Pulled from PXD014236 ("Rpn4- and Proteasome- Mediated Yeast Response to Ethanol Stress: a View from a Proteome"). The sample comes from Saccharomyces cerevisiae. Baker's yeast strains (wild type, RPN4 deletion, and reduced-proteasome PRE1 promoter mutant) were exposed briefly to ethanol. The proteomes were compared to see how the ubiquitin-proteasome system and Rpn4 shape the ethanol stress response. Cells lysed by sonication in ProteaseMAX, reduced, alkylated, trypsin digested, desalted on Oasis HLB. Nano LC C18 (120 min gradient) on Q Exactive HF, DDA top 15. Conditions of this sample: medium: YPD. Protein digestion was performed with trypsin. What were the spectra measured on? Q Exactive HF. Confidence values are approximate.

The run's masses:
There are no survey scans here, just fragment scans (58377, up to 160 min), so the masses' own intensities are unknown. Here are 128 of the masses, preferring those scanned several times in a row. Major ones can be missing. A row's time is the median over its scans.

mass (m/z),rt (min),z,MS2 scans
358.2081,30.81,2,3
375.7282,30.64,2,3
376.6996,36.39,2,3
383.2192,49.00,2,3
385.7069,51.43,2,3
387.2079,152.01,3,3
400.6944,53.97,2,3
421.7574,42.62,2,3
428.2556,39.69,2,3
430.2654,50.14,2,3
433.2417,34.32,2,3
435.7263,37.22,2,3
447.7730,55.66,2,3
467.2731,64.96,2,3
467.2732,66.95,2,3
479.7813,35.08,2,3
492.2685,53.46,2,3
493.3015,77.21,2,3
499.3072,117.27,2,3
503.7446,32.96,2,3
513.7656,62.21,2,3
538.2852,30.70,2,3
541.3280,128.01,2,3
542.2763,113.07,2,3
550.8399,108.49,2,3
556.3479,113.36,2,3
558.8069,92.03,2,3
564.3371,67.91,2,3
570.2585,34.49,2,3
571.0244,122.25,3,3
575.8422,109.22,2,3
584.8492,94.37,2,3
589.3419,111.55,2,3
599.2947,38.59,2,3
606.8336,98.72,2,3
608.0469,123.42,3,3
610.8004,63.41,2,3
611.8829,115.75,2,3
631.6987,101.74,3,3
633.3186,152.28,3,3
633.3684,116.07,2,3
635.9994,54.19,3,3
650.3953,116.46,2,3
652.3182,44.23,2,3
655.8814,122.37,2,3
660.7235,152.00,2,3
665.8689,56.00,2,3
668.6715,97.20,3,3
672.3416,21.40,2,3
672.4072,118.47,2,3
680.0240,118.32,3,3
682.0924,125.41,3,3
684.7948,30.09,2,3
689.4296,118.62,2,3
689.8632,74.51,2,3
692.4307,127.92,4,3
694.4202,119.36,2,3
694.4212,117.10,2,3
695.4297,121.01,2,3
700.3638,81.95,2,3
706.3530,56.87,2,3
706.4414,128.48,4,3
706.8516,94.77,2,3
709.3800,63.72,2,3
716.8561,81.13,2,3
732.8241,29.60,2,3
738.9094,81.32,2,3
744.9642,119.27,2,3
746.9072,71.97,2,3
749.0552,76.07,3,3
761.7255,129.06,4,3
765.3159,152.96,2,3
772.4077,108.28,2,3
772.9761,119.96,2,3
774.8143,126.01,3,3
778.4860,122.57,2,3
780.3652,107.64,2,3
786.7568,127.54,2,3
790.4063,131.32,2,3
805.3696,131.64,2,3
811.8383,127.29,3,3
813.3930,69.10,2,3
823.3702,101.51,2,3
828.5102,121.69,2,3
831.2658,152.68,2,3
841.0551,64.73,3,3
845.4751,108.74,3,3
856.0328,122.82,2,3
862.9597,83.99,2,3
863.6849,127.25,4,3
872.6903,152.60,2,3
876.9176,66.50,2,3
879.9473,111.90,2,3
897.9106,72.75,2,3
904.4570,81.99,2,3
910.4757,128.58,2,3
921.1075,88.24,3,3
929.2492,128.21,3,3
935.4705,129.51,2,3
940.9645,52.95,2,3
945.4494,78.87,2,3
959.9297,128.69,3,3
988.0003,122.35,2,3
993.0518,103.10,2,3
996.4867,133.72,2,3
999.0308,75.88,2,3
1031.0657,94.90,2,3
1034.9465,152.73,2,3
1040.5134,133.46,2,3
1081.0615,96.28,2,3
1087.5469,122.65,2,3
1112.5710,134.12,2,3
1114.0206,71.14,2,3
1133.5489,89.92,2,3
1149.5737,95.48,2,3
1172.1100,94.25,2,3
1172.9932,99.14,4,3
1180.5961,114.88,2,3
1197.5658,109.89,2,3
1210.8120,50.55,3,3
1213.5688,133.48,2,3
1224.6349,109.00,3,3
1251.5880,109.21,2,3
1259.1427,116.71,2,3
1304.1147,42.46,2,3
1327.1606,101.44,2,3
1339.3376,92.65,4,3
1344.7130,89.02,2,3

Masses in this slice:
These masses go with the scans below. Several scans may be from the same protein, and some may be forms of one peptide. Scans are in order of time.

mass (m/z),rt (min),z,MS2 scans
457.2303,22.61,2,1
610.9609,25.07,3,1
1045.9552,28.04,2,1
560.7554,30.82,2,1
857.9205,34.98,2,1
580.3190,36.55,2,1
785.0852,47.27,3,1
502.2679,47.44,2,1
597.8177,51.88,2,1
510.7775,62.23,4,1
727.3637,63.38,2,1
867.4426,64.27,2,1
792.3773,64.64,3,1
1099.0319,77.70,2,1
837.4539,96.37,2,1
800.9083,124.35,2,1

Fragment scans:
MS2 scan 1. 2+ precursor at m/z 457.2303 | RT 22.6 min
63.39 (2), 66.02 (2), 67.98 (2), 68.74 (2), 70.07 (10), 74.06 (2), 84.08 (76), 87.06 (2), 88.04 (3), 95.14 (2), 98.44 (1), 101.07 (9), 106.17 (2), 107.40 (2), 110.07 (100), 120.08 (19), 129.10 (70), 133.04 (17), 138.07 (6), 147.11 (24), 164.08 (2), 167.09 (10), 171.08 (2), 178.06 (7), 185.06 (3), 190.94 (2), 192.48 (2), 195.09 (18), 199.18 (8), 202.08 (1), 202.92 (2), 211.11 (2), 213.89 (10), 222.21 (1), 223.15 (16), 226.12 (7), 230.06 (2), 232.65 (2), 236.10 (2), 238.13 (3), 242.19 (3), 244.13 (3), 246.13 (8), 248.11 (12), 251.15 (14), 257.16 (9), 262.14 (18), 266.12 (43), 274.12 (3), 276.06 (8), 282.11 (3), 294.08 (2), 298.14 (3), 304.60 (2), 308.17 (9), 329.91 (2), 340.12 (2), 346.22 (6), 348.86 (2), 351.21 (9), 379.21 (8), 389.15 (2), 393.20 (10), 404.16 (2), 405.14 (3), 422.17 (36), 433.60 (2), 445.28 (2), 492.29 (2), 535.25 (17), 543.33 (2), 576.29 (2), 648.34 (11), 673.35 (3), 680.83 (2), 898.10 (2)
Assignment: AGHLLC(+57.02)DK (almost certain)
From: Proteasome subunit alpha type-6 (PRE5, P40302)
Identified fragments:
mz,ion
84.08,K-NH3 immonium
88.04,D immonium
101.07,a2
110.07,H immonium
129.10,y1-H2O
133.04,C(cam) immonium
147.11,y1
167.09,int. GH-CO
195.09,int. GH
223.15,int. HL-CO
238.13,a3
244.13,y2-H2O
246.13,int. LC(+57.02)-CO
248.11,b3-H2O
251.15,int. HL
262.14,y2
266.12,b3
274.12,int. LC(+57.02)
276.06,int. C(+57.02)D
308.17,int. GHL
351.21,a4
379.21,b4
389.15,int. LC(+57.02)D
393.20,y6²⁺
404.16,y3-H2O
405.14,y3-NH3
422.17,y3
492.29,b5
535.25,y4
648.34,y5

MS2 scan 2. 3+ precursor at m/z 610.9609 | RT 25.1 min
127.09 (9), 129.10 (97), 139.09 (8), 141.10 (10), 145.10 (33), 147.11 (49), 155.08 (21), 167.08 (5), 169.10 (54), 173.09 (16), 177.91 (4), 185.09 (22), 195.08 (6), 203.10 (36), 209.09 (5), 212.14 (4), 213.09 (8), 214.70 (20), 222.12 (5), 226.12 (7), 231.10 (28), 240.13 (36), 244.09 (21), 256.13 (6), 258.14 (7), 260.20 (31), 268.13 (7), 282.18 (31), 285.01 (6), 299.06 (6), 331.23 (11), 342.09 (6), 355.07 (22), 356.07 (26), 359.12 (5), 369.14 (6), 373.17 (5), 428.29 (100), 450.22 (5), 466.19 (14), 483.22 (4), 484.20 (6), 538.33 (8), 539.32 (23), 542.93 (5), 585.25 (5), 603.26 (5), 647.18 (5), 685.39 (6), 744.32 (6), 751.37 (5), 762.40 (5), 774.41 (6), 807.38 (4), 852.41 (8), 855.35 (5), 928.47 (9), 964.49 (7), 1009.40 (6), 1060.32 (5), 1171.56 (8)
Assignment: ATTEEKDQDQEQPALK (almost certain)
From: Uncharacterized protein YER034W (YER034W, P40022)
Identified fragments:
mz,ion
129.10,y1-H2O
145.10,a2
147.11,y1
155.08,b2-H2O
173.09,b2
256.13,b3-H2O
260.20,y2
282.18,int. PAL
331.23,y3
359.12,int. DQD
373.17,int. EKD
428.29,y4
483.22,int. QEQP
539.32,y5-NH3
685.39,y6
928.47,y8
1171.56,y10

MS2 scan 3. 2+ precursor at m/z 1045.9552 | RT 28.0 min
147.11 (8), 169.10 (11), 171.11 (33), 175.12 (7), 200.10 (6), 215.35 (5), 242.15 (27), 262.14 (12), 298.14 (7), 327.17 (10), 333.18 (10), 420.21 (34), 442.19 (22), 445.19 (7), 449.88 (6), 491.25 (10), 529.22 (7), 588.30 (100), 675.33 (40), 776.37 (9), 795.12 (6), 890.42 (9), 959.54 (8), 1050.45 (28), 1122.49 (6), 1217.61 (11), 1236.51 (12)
Assignment: AVAAGNENQDAC(+57.02)NTSPASADK (almost certain)
From: Cerevisin (PRB1, P09232)
Identified fragments:
mz,ion
147.11,y1
169.10,int. PA
171.11,b2
200.10,int. AAG
242.15,b3
262.14,y2
327.17,int. PASA
333.18,y3
420.21,y4
442.19,int. PASAD
491.25,y5
588.30,y6
675.33,y7
776.37,y8
890.42,y9
1050.45,y10
1236.51,y12

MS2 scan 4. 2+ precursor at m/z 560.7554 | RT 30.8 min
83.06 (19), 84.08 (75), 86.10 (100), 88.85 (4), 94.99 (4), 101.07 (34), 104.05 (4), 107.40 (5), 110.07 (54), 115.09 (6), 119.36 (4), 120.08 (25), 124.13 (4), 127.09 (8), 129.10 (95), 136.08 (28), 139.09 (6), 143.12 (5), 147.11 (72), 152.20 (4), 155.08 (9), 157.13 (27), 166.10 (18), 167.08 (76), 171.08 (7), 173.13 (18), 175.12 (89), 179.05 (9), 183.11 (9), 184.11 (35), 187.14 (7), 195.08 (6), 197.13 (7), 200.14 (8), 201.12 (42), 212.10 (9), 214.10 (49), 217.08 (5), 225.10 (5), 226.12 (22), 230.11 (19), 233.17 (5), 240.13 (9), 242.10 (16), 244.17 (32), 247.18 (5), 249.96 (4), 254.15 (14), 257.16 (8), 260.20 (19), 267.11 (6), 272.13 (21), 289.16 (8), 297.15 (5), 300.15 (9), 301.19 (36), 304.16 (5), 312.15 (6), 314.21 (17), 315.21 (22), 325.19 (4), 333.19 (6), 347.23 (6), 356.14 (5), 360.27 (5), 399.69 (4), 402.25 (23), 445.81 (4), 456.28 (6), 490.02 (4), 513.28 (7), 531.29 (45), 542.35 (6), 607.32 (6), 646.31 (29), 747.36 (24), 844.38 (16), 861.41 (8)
Assignment: QMNTDELNR (almost certain)
From: Uncharacterized protein YER034W (YER034W, P40022)
Identified fragments:
mz,ion
86.10,L/I immonium
101.07,a1
104.05,M immonium
175.12,y1
242.10,b2-H2O
272.13,y2-NH3
289.16,y2
356.14,b3-H2O
402.25,y3
513.28,y4-H2O
531.29,y4
646.31,y5
747.36,y6
844.38,y7-NH3
861.41,y7

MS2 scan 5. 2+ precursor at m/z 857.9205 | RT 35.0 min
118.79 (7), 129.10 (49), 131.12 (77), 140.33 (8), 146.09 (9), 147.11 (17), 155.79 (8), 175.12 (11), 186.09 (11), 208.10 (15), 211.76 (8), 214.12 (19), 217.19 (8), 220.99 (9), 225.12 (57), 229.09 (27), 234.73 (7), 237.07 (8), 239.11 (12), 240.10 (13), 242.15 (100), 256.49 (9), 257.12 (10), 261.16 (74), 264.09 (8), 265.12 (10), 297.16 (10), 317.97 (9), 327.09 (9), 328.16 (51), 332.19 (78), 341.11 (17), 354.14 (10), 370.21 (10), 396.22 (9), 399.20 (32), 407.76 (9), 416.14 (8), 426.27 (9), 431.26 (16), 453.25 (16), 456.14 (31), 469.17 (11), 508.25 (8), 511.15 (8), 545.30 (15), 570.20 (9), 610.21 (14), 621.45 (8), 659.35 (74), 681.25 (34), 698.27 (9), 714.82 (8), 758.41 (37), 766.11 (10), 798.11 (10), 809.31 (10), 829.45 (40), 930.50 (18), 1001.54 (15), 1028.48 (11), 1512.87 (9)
Assignment: LQQNDDATAVNNVANK (almost certain)
From: Uncharacterized protein YER034W (YER034W, P40022)
Identified fragments:
mz,ion
129.10,y1-H2O
147.11,y1
186.09,int. AN
214.12,int. VN
225.12,b2-NH3
229.09,int. NN
242.15,b2
257.12,int. QQ
261.16,y2
328.16,int. VNN
332.19,y3
370.21,b3
399.20,int. AVNN
416.14,int. NDDA
431.26,y4
545.30,y5
659.35,y6
758.41,y7
829.45,y8
930.50,y9
1001.54,y10

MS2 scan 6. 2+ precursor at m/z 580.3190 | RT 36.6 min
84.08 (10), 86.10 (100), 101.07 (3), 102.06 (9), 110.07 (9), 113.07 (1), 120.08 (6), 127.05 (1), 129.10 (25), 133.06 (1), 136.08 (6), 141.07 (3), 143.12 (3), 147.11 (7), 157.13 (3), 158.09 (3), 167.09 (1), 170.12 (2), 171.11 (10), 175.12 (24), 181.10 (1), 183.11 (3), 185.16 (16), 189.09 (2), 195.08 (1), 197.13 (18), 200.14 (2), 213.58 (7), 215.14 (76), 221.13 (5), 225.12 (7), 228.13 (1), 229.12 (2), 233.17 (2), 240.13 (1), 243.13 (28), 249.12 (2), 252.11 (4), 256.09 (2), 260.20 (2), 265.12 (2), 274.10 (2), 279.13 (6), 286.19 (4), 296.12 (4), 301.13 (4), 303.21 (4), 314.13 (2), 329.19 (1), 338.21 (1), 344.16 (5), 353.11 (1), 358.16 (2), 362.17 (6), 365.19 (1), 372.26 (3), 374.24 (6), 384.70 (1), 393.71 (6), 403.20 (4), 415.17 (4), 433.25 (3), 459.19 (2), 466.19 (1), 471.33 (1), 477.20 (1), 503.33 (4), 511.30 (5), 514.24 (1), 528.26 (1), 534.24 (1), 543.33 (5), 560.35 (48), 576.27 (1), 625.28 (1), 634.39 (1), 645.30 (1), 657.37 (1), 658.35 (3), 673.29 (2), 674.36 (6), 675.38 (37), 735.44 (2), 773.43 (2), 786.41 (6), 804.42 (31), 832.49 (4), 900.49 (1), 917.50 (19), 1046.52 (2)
Assignment: ELLEDGSIKR (almost certain)
From: D-arabinose dehydrogenase [NAD(P)+] heavy chain (ARA1, P38115)
Identified fragments:
mz,ion
84.08,K-NH3 immonium
86.10,L/I immonium
102.06,a1
158.09,y1-NH3
175.12,y1
215.14,a2
225.12,b2-H2O
243.13,b2
286.19,y2-NH3
303.21,y2
329.19,y6-H2O²⁺
338.21,b3-H2O
358.16,int. LED
393.71,y7-H2O²⁺
503.33,y4
543.33,y5-NH3
560.35,y5
657.37,y6-H2O
658.35,y6-NH3
675.38,y6
786.41,y7-H2O
804.42,y7
917.50,y8

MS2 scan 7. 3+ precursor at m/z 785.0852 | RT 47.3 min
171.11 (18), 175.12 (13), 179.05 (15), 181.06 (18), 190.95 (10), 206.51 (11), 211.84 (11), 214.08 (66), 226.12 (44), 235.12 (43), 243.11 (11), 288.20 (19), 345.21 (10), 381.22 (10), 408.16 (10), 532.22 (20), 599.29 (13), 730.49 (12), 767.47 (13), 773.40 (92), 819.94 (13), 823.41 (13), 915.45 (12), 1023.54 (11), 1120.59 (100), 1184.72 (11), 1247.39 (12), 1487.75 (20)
Assignment: VKPTVNQVETHPHLPQMELR (highly likely)
From: D-arabinose dehydrogenase [NAD(P)+] heavy chain (ARA1, P38115)
Identified fragments:
mz,ion
175.12,y1
288.20,y2
773.40,y6
1023.54,y8
1120.59,y9
1487.75,y12

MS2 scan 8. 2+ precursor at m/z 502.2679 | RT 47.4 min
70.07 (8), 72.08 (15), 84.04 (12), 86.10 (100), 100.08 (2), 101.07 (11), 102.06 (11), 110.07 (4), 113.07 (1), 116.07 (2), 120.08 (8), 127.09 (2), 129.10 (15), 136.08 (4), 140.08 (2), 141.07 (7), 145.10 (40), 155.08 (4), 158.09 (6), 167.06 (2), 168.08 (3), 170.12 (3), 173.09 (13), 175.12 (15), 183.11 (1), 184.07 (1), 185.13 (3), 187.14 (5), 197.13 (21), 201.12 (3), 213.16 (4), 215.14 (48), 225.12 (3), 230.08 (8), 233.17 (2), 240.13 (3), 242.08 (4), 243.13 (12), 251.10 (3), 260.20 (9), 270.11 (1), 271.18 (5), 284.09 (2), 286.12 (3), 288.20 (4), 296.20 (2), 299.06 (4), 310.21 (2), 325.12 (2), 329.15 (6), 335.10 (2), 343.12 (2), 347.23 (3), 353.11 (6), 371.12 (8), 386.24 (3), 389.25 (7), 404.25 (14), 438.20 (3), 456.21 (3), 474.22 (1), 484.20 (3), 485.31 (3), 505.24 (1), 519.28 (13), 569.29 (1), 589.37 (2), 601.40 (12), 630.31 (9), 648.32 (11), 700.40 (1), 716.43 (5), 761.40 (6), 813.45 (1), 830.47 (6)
Relative to scan 6, the neutral mass is about 156.10 Da lighter. Recurring here: that scan's b2. Moved by the same mass: scan 6's y4 to 347.23 (y3 here), y5 to 404.25 (y4 here), y6 to 519.28 (y5 here), y7 to 648.32 (y6 here), y8 to 761.40 (y7 here).
Assignment: ELLEDGSIK (almost certain)
From: D-arabinose dehydrogenase [NAD(P)+] heavy chain (ARA1, P38115)
Identified fragments:
mz,ion
84.04,E-H2O immonium
86.10,L/I immonium
102.06,a1
129.10,y1-H2O
183.11,int. SI-H2O
201.12,int. SI
215.14,a2
225.12,b2-H2O
243.13,b2
260.20,y2
347.23,y3
386.24,y4-H2O
404.25,y4
519.28,y5
630.31,y6-H2O
648.32,y6
761.40,y7

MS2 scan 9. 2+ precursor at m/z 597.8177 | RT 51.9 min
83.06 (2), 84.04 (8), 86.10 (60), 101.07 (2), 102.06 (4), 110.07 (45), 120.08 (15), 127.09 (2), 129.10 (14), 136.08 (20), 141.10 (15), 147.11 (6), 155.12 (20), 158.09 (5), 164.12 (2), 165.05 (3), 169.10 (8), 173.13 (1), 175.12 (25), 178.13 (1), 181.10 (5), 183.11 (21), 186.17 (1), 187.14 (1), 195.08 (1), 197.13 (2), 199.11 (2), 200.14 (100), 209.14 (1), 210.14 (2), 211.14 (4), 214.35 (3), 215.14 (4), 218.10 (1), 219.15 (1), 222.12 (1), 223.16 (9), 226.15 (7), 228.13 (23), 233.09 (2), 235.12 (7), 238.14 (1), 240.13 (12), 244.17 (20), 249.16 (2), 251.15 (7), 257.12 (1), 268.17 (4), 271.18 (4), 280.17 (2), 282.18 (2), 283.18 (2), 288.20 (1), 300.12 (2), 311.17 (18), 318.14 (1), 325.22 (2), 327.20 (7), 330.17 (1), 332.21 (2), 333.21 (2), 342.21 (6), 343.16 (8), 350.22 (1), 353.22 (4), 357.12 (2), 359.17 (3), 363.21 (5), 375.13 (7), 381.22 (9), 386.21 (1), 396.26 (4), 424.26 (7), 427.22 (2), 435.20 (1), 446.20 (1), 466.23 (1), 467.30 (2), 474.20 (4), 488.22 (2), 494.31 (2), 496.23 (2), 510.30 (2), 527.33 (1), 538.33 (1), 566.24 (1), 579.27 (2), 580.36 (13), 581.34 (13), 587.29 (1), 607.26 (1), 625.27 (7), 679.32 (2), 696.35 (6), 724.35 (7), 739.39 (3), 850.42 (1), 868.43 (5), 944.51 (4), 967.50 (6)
Assignment: NIVENMLHPK (highly likely)
From: D-arabinose dehydrogenase [NAD(P)+] heavy chain (ARA1, P38115)
Identified fragments:
mz,ion
84.04,E-H2O immonium
86.10,L/I immonium
102.06,E immonium
110.07,H immonium
129.10,y1-H2O
147.11,y1
200.14,a2
223.16,int. LH-CO
226.15,y2-H2O
228.13,b2
235.12,int. HP
244.17,y2
251.15,int. LH
327.20,b3
343.16,int. VEN
357.12,int. ENM-H2O
359.17,int. NML
363.21,y3-H2O
375.13,int. ENM
381.22,y3
474.20,int. VENM
488.22,int. ENML
494.31,y4
496.23,int. NMLH
739.39,y6
850.42,y7-H2O
868.43,y7
967.50,y8

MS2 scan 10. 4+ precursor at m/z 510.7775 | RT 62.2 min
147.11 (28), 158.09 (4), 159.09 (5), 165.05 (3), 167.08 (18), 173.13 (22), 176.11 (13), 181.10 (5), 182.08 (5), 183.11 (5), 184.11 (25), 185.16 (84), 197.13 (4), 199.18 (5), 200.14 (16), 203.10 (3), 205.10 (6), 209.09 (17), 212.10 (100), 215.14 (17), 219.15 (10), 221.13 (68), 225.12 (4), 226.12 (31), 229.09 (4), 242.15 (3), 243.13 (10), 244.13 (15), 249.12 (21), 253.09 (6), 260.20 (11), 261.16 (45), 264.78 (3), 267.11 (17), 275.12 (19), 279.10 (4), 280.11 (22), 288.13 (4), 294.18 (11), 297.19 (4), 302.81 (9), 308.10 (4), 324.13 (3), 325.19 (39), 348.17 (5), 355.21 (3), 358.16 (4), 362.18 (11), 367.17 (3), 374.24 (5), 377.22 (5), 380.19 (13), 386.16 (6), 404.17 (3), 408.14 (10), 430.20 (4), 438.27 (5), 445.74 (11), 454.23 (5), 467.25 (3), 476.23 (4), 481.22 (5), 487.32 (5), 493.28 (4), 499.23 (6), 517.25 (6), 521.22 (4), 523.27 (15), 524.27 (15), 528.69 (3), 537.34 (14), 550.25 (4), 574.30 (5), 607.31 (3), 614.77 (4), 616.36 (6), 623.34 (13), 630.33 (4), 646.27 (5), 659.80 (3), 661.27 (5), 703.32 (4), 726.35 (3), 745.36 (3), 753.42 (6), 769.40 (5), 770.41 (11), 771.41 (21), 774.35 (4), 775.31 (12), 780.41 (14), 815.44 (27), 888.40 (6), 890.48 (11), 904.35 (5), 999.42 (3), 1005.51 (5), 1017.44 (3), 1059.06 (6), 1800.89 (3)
Assignment: LVIPNLENAADHHELINK (almost certain)
From: Cerevisin (PRB1, P09232)
Identified fragments:
mz,ion
147.11,y1
185.16,a2
244.13,y2-NH3
261.16,y2
324.13,int. ADH
325.19,int. IPN
362.18,int. HEL-H2O
374.24,y3
377.22,y6²⁺
380.19,int. HEL
386.16,int. HHE-H2O
404.17,int. HHE
438.27,int. IPNL
445.74,y7²⁺
454.23,int. PNLE
487.32,y4
493.28,int. HELI
517.25,int. HHEL
537.34,b5
574.30,y10²⁺
616.36,y5
753.42,y6
890.48,y7
1005.51,y8

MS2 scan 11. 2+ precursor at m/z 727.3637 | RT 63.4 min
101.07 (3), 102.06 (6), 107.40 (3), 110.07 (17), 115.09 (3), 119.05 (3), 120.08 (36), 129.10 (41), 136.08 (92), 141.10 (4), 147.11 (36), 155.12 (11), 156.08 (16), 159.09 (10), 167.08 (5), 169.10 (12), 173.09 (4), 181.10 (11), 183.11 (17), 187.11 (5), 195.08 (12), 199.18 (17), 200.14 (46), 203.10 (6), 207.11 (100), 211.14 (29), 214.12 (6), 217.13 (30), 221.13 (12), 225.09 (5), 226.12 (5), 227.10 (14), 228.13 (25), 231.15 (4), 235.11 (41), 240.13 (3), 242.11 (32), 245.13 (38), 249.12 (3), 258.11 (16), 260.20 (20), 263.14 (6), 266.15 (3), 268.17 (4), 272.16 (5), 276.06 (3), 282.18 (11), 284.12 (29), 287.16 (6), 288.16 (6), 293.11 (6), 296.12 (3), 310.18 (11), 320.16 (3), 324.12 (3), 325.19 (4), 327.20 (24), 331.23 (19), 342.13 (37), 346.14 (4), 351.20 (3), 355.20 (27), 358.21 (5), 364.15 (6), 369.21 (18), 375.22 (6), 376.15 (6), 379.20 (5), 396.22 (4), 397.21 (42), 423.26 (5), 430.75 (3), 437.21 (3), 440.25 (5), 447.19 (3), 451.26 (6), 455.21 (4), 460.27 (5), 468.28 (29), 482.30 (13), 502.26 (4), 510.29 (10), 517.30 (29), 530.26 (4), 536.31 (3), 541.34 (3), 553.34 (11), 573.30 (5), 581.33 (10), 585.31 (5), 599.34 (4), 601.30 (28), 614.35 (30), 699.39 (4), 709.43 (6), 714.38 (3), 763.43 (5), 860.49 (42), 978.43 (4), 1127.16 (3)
Assignment: AYETEPFVGEAIK (almost certain)
From: D-arabinose dehydrogenase [NAD(P)+] heavy chain (ARA1, P38115)
Identified fragments:
mz,ion
102.06,E immonium
120.08,F immonium
129.10,y1-H2O
136.08,Y immonium
147.11,y1
207.11,a2
235.11,b2
258.11,int. GEA
260.20,y2
331.23,y3
346.14,b3-H2O
364.15,b3
430.75,y8²⁺
447.19,b4-H2O
460.27,y4
517.30,y5
530.26,int. PFVGE
599.34,y6-NH3
601.30,int. PFVGEA
763.43,y7
860.49,y8

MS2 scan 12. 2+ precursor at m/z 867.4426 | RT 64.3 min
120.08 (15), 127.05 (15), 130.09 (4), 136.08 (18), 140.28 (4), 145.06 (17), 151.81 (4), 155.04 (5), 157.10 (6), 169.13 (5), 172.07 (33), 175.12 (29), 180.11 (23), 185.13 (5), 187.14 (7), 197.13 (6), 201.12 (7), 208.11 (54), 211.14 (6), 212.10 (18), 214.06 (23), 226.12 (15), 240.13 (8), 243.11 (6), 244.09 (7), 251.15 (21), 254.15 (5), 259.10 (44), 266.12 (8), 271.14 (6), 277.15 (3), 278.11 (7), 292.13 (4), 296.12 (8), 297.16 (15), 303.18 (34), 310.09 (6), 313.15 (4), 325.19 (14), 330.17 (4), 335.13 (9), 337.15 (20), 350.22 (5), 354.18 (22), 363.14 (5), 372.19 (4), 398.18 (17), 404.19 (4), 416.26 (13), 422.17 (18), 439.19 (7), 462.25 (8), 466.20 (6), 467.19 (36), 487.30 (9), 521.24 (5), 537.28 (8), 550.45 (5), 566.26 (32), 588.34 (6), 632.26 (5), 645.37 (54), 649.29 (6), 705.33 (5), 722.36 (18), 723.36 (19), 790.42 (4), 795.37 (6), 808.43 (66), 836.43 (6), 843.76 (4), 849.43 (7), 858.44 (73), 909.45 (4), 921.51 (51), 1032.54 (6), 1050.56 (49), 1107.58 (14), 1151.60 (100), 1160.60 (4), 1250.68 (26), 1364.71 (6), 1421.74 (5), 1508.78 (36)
Assignment: QPSGNVTELYGTAIGAR (almost certain)
From: Proteasome subunit alpha type-6 (PRE5, P40302)
Identified fragments:
mz,ion
127.05,int. SG-H2O
136.08,Y immonium
145.06,int. SG
172.07,int. GN
175.12,y1
185.13,int. AI
201.12,int. VT
208.11,b2-H2O
226.12,b2
259.10,int. SGN
271.14,int. GNV
277.15,int. LY
296.12,b3-NH3
303.18,y3
313.15,b3
330.17,int. VTE
372.19,int. GNVT
416.26,y4
466.20,b5-H2O
467.19,b5-NH3
487.30,y5
566.26,b6-NH3
588.34,y6
645.37,y7
790.42,y8-H2O
795.37,b8-H2O
808.43,y8
858.44,p-H2O²⁺
921.51,y9
1032.54,y10-H2O
1050.56,y10
1151.60,y11
1250.68,y12
1364.71,y13
1421.74,y14
1508.78,y15

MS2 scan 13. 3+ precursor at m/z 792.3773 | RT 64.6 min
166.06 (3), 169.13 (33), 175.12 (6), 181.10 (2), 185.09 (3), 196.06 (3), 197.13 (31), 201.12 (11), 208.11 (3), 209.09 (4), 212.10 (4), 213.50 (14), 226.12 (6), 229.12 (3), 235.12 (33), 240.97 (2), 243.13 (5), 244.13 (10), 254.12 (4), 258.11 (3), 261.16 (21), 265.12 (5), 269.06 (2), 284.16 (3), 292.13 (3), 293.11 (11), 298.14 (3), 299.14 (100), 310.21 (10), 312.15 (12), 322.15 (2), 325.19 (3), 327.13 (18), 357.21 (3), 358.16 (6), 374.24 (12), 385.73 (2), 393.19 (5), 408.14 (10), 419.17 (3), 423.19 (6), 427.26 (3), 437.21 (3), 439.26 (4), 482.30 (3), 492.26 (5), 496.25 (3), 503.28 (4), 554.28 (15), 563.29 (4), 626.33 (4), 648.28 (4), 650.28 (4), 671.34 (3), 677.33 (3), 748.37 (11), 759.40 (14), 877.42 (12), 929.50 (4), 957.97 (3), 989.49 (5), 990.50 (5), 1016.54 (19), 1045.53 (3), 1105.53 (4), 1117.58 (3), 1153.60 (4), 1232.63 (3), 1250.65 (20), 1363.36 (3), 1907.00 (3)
Assignment: YYEDPVLEDPHSAVANAELNK as its M+1 isotope (highly likely)
From: Uncharacterized protein YER034W (YER034W, P40022)
Identified fragments:
mz,ion
244.13,y2-NH3
261.16,y2
299.14,a2
310.21,int. PVL
312.15,int. DPV
322.15,int. PHS
327.13,b2
357.21,y3-NH3
358.16,int. LED
374.24,y3
393.19,int. PHSA
408.14,int. YED
439.26,int. PVLE
492.26,int. PHSAV
503.28,y4
554.28,int. PVLED
563.29,int. PHSAVA
759.40,y7
929.50,y9
1016.54,y10
1153.60,y11
1232.63,y12-H2O
1250.65,y12

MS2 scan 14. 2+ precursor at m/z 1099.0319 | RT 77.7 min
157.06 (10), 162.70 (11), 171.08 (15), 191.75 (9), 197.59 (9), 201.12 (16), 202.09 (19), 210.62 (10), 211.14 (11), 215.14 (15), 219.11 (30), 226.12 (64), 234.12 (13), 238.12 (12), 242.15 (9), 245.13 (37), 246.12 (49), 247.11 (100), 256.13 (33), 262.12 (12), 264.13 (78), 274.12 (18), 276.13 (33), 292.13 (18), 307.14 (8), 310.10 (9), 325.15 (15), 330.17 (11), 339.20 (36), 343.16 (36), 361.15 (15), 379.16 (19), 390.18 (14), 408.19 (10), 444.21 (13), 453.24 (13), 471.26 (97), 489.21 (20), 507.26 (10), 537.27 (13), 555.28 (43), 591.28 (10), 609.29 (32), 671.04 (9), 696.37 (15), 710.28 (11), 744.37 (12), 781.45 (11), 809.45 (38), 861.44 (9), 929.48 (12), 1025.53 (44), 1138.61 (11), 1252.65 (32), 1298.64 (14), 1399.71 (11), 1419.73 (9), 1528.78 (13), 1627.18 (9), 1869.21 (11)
Assignment: unassigned

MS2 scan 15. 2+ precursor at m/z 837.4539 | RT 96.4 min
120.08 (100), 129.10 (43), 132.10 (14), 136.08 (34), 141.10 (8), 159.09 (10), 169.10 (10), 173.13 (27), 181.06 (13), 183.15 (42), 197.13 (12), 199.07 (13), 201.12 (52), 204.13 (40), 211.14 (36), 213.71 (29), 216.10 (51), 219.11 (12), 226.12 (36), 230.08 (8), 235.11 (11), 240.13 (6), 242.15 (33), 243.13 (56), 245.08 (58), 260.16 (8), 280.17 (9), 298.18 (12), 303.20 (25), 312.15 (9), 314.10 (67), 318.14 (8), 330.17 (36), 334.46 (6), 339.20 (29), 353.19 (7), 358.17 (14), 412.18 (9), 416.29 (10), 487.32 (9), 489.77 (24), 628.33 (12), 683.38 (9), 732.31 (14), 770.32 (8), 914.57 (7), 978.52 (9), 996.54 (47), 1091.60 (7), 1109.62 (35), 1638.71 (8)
Assignment: DESLTVDNLSIAIVGK (highly likely)
From: Proteasome subunit alpha type-6 (PRE5, P40302)
Identified fragments:
mz,ion
129.10,y1-H2O
204.13,y2
245.08,b2
303.20,y3
314.10,b3-H2O
416.29,y4
487.32,y5
914.57,y9

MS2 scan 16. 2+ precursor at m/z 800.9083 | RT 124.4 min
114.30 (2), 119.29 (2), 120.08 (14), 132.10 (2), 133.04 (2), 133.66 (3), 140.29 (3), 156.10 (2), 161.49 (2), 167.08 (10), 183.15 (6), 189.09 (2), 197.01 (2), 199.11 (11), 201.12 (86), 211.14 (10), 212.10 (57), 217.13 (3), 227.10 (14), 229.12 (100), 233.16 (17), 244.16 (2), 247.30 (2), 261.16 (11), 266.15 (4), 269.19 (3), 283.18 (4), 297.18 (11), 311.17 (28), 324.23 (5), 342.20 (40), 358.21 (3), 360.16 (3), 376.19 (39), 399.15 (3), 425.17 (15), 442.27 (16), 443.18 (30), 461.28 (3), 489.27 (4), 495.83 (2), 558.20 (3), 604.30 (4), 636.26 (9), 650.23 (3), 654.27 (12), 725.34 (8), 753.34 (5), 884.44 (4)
Assignment: DILFDIPEDTPNVL (more likely than not)
From: Cerevisin (PRB1, P09232), if the peptide is right
Identified fragments:
mz,ion
120.08,F immonium
183.15,int. IP-CO
199.11,int. TP
201.12,a2
211.14,int. IP
212.10,int. PN
227.10,int. PE
229.12,b2
233.16,int. LF-CO
261.16,int. LF
311.17,int. PNV
342.20,b3
376.19,int. LFD
442.27,y4
443.18,int. PEDT
461.28,a4
489.27,b4
604.30,b5
654.27,int. PEDTPN
884.44,y8

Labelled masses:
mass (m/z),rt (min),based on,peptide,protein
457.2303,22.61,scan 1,AGHLLC(+57.02)DK,PRE5
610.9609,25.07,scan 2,ATTEEKDQDQEQPALK,YER034W
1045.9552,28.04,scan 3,AVAAGNENQDAC(+57.02)NTSPASADK,PRB1
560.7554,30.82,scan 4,QMNTDELNR,YER034W
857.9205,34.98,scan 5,LQQNDDATAVNNVANK,YER034W
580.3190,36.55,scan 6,ELLEDGSIKR,ARA1
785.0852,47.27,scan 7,VKPTVNQVETHPHLPQMELR,ARA1
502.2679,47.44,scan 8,ELLEDGSIK,ARA1
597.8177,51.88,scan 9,NIVENMLHPK,ARA1
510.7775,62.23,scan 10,LVIPNLENAADHHELINK,PRB1
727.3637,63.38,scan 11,AYETEPFVGEAIK,ARA1
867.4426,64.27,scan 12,QPSGNVTELYGTAIGAR,PRE5
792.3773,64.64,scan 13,YYEDPVLEDPHSAVANAELNK as its M+1 isotope,YER034W
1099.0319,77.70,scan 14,not assigned,-
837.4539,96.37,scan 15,DESLTVDNLSIAIVGK,PRE5
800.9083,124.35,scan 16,DILFDIPEDTPNVL (uncertain),"PRB1, if the peptide is right"

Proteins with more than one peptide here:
- Scans 1, 12 and 15: 3 peptides of Proteasome subunit alpha type-6 (PRE5, P40302). These scans cover residues 108-115, 148-164 and 203-218 of its 234 residues.
- Scans 2, 4, 5 and 13: 4 peptides of Uncharacterized protein YER034W (YER034W, P40022). These scans cover residues 43-58, 64-84, 94-109 and 119-127 of its 185 residues.
- Scans 3 and 10: 2 peptides of Cerevisin (PRB1, P09232). These scans cover residues 20-37 and 449-469 of its 635 residues. Scan 16 may belong here too.
- Scans 6, 7, 8, 9 and 11: 5 peptides of D-arabinose dehydrogenase [NAD(P)+] heavy chain (ARA1, P38115). These scans cover residues 10-19, 70-92 and 208-227 of its 344 residues.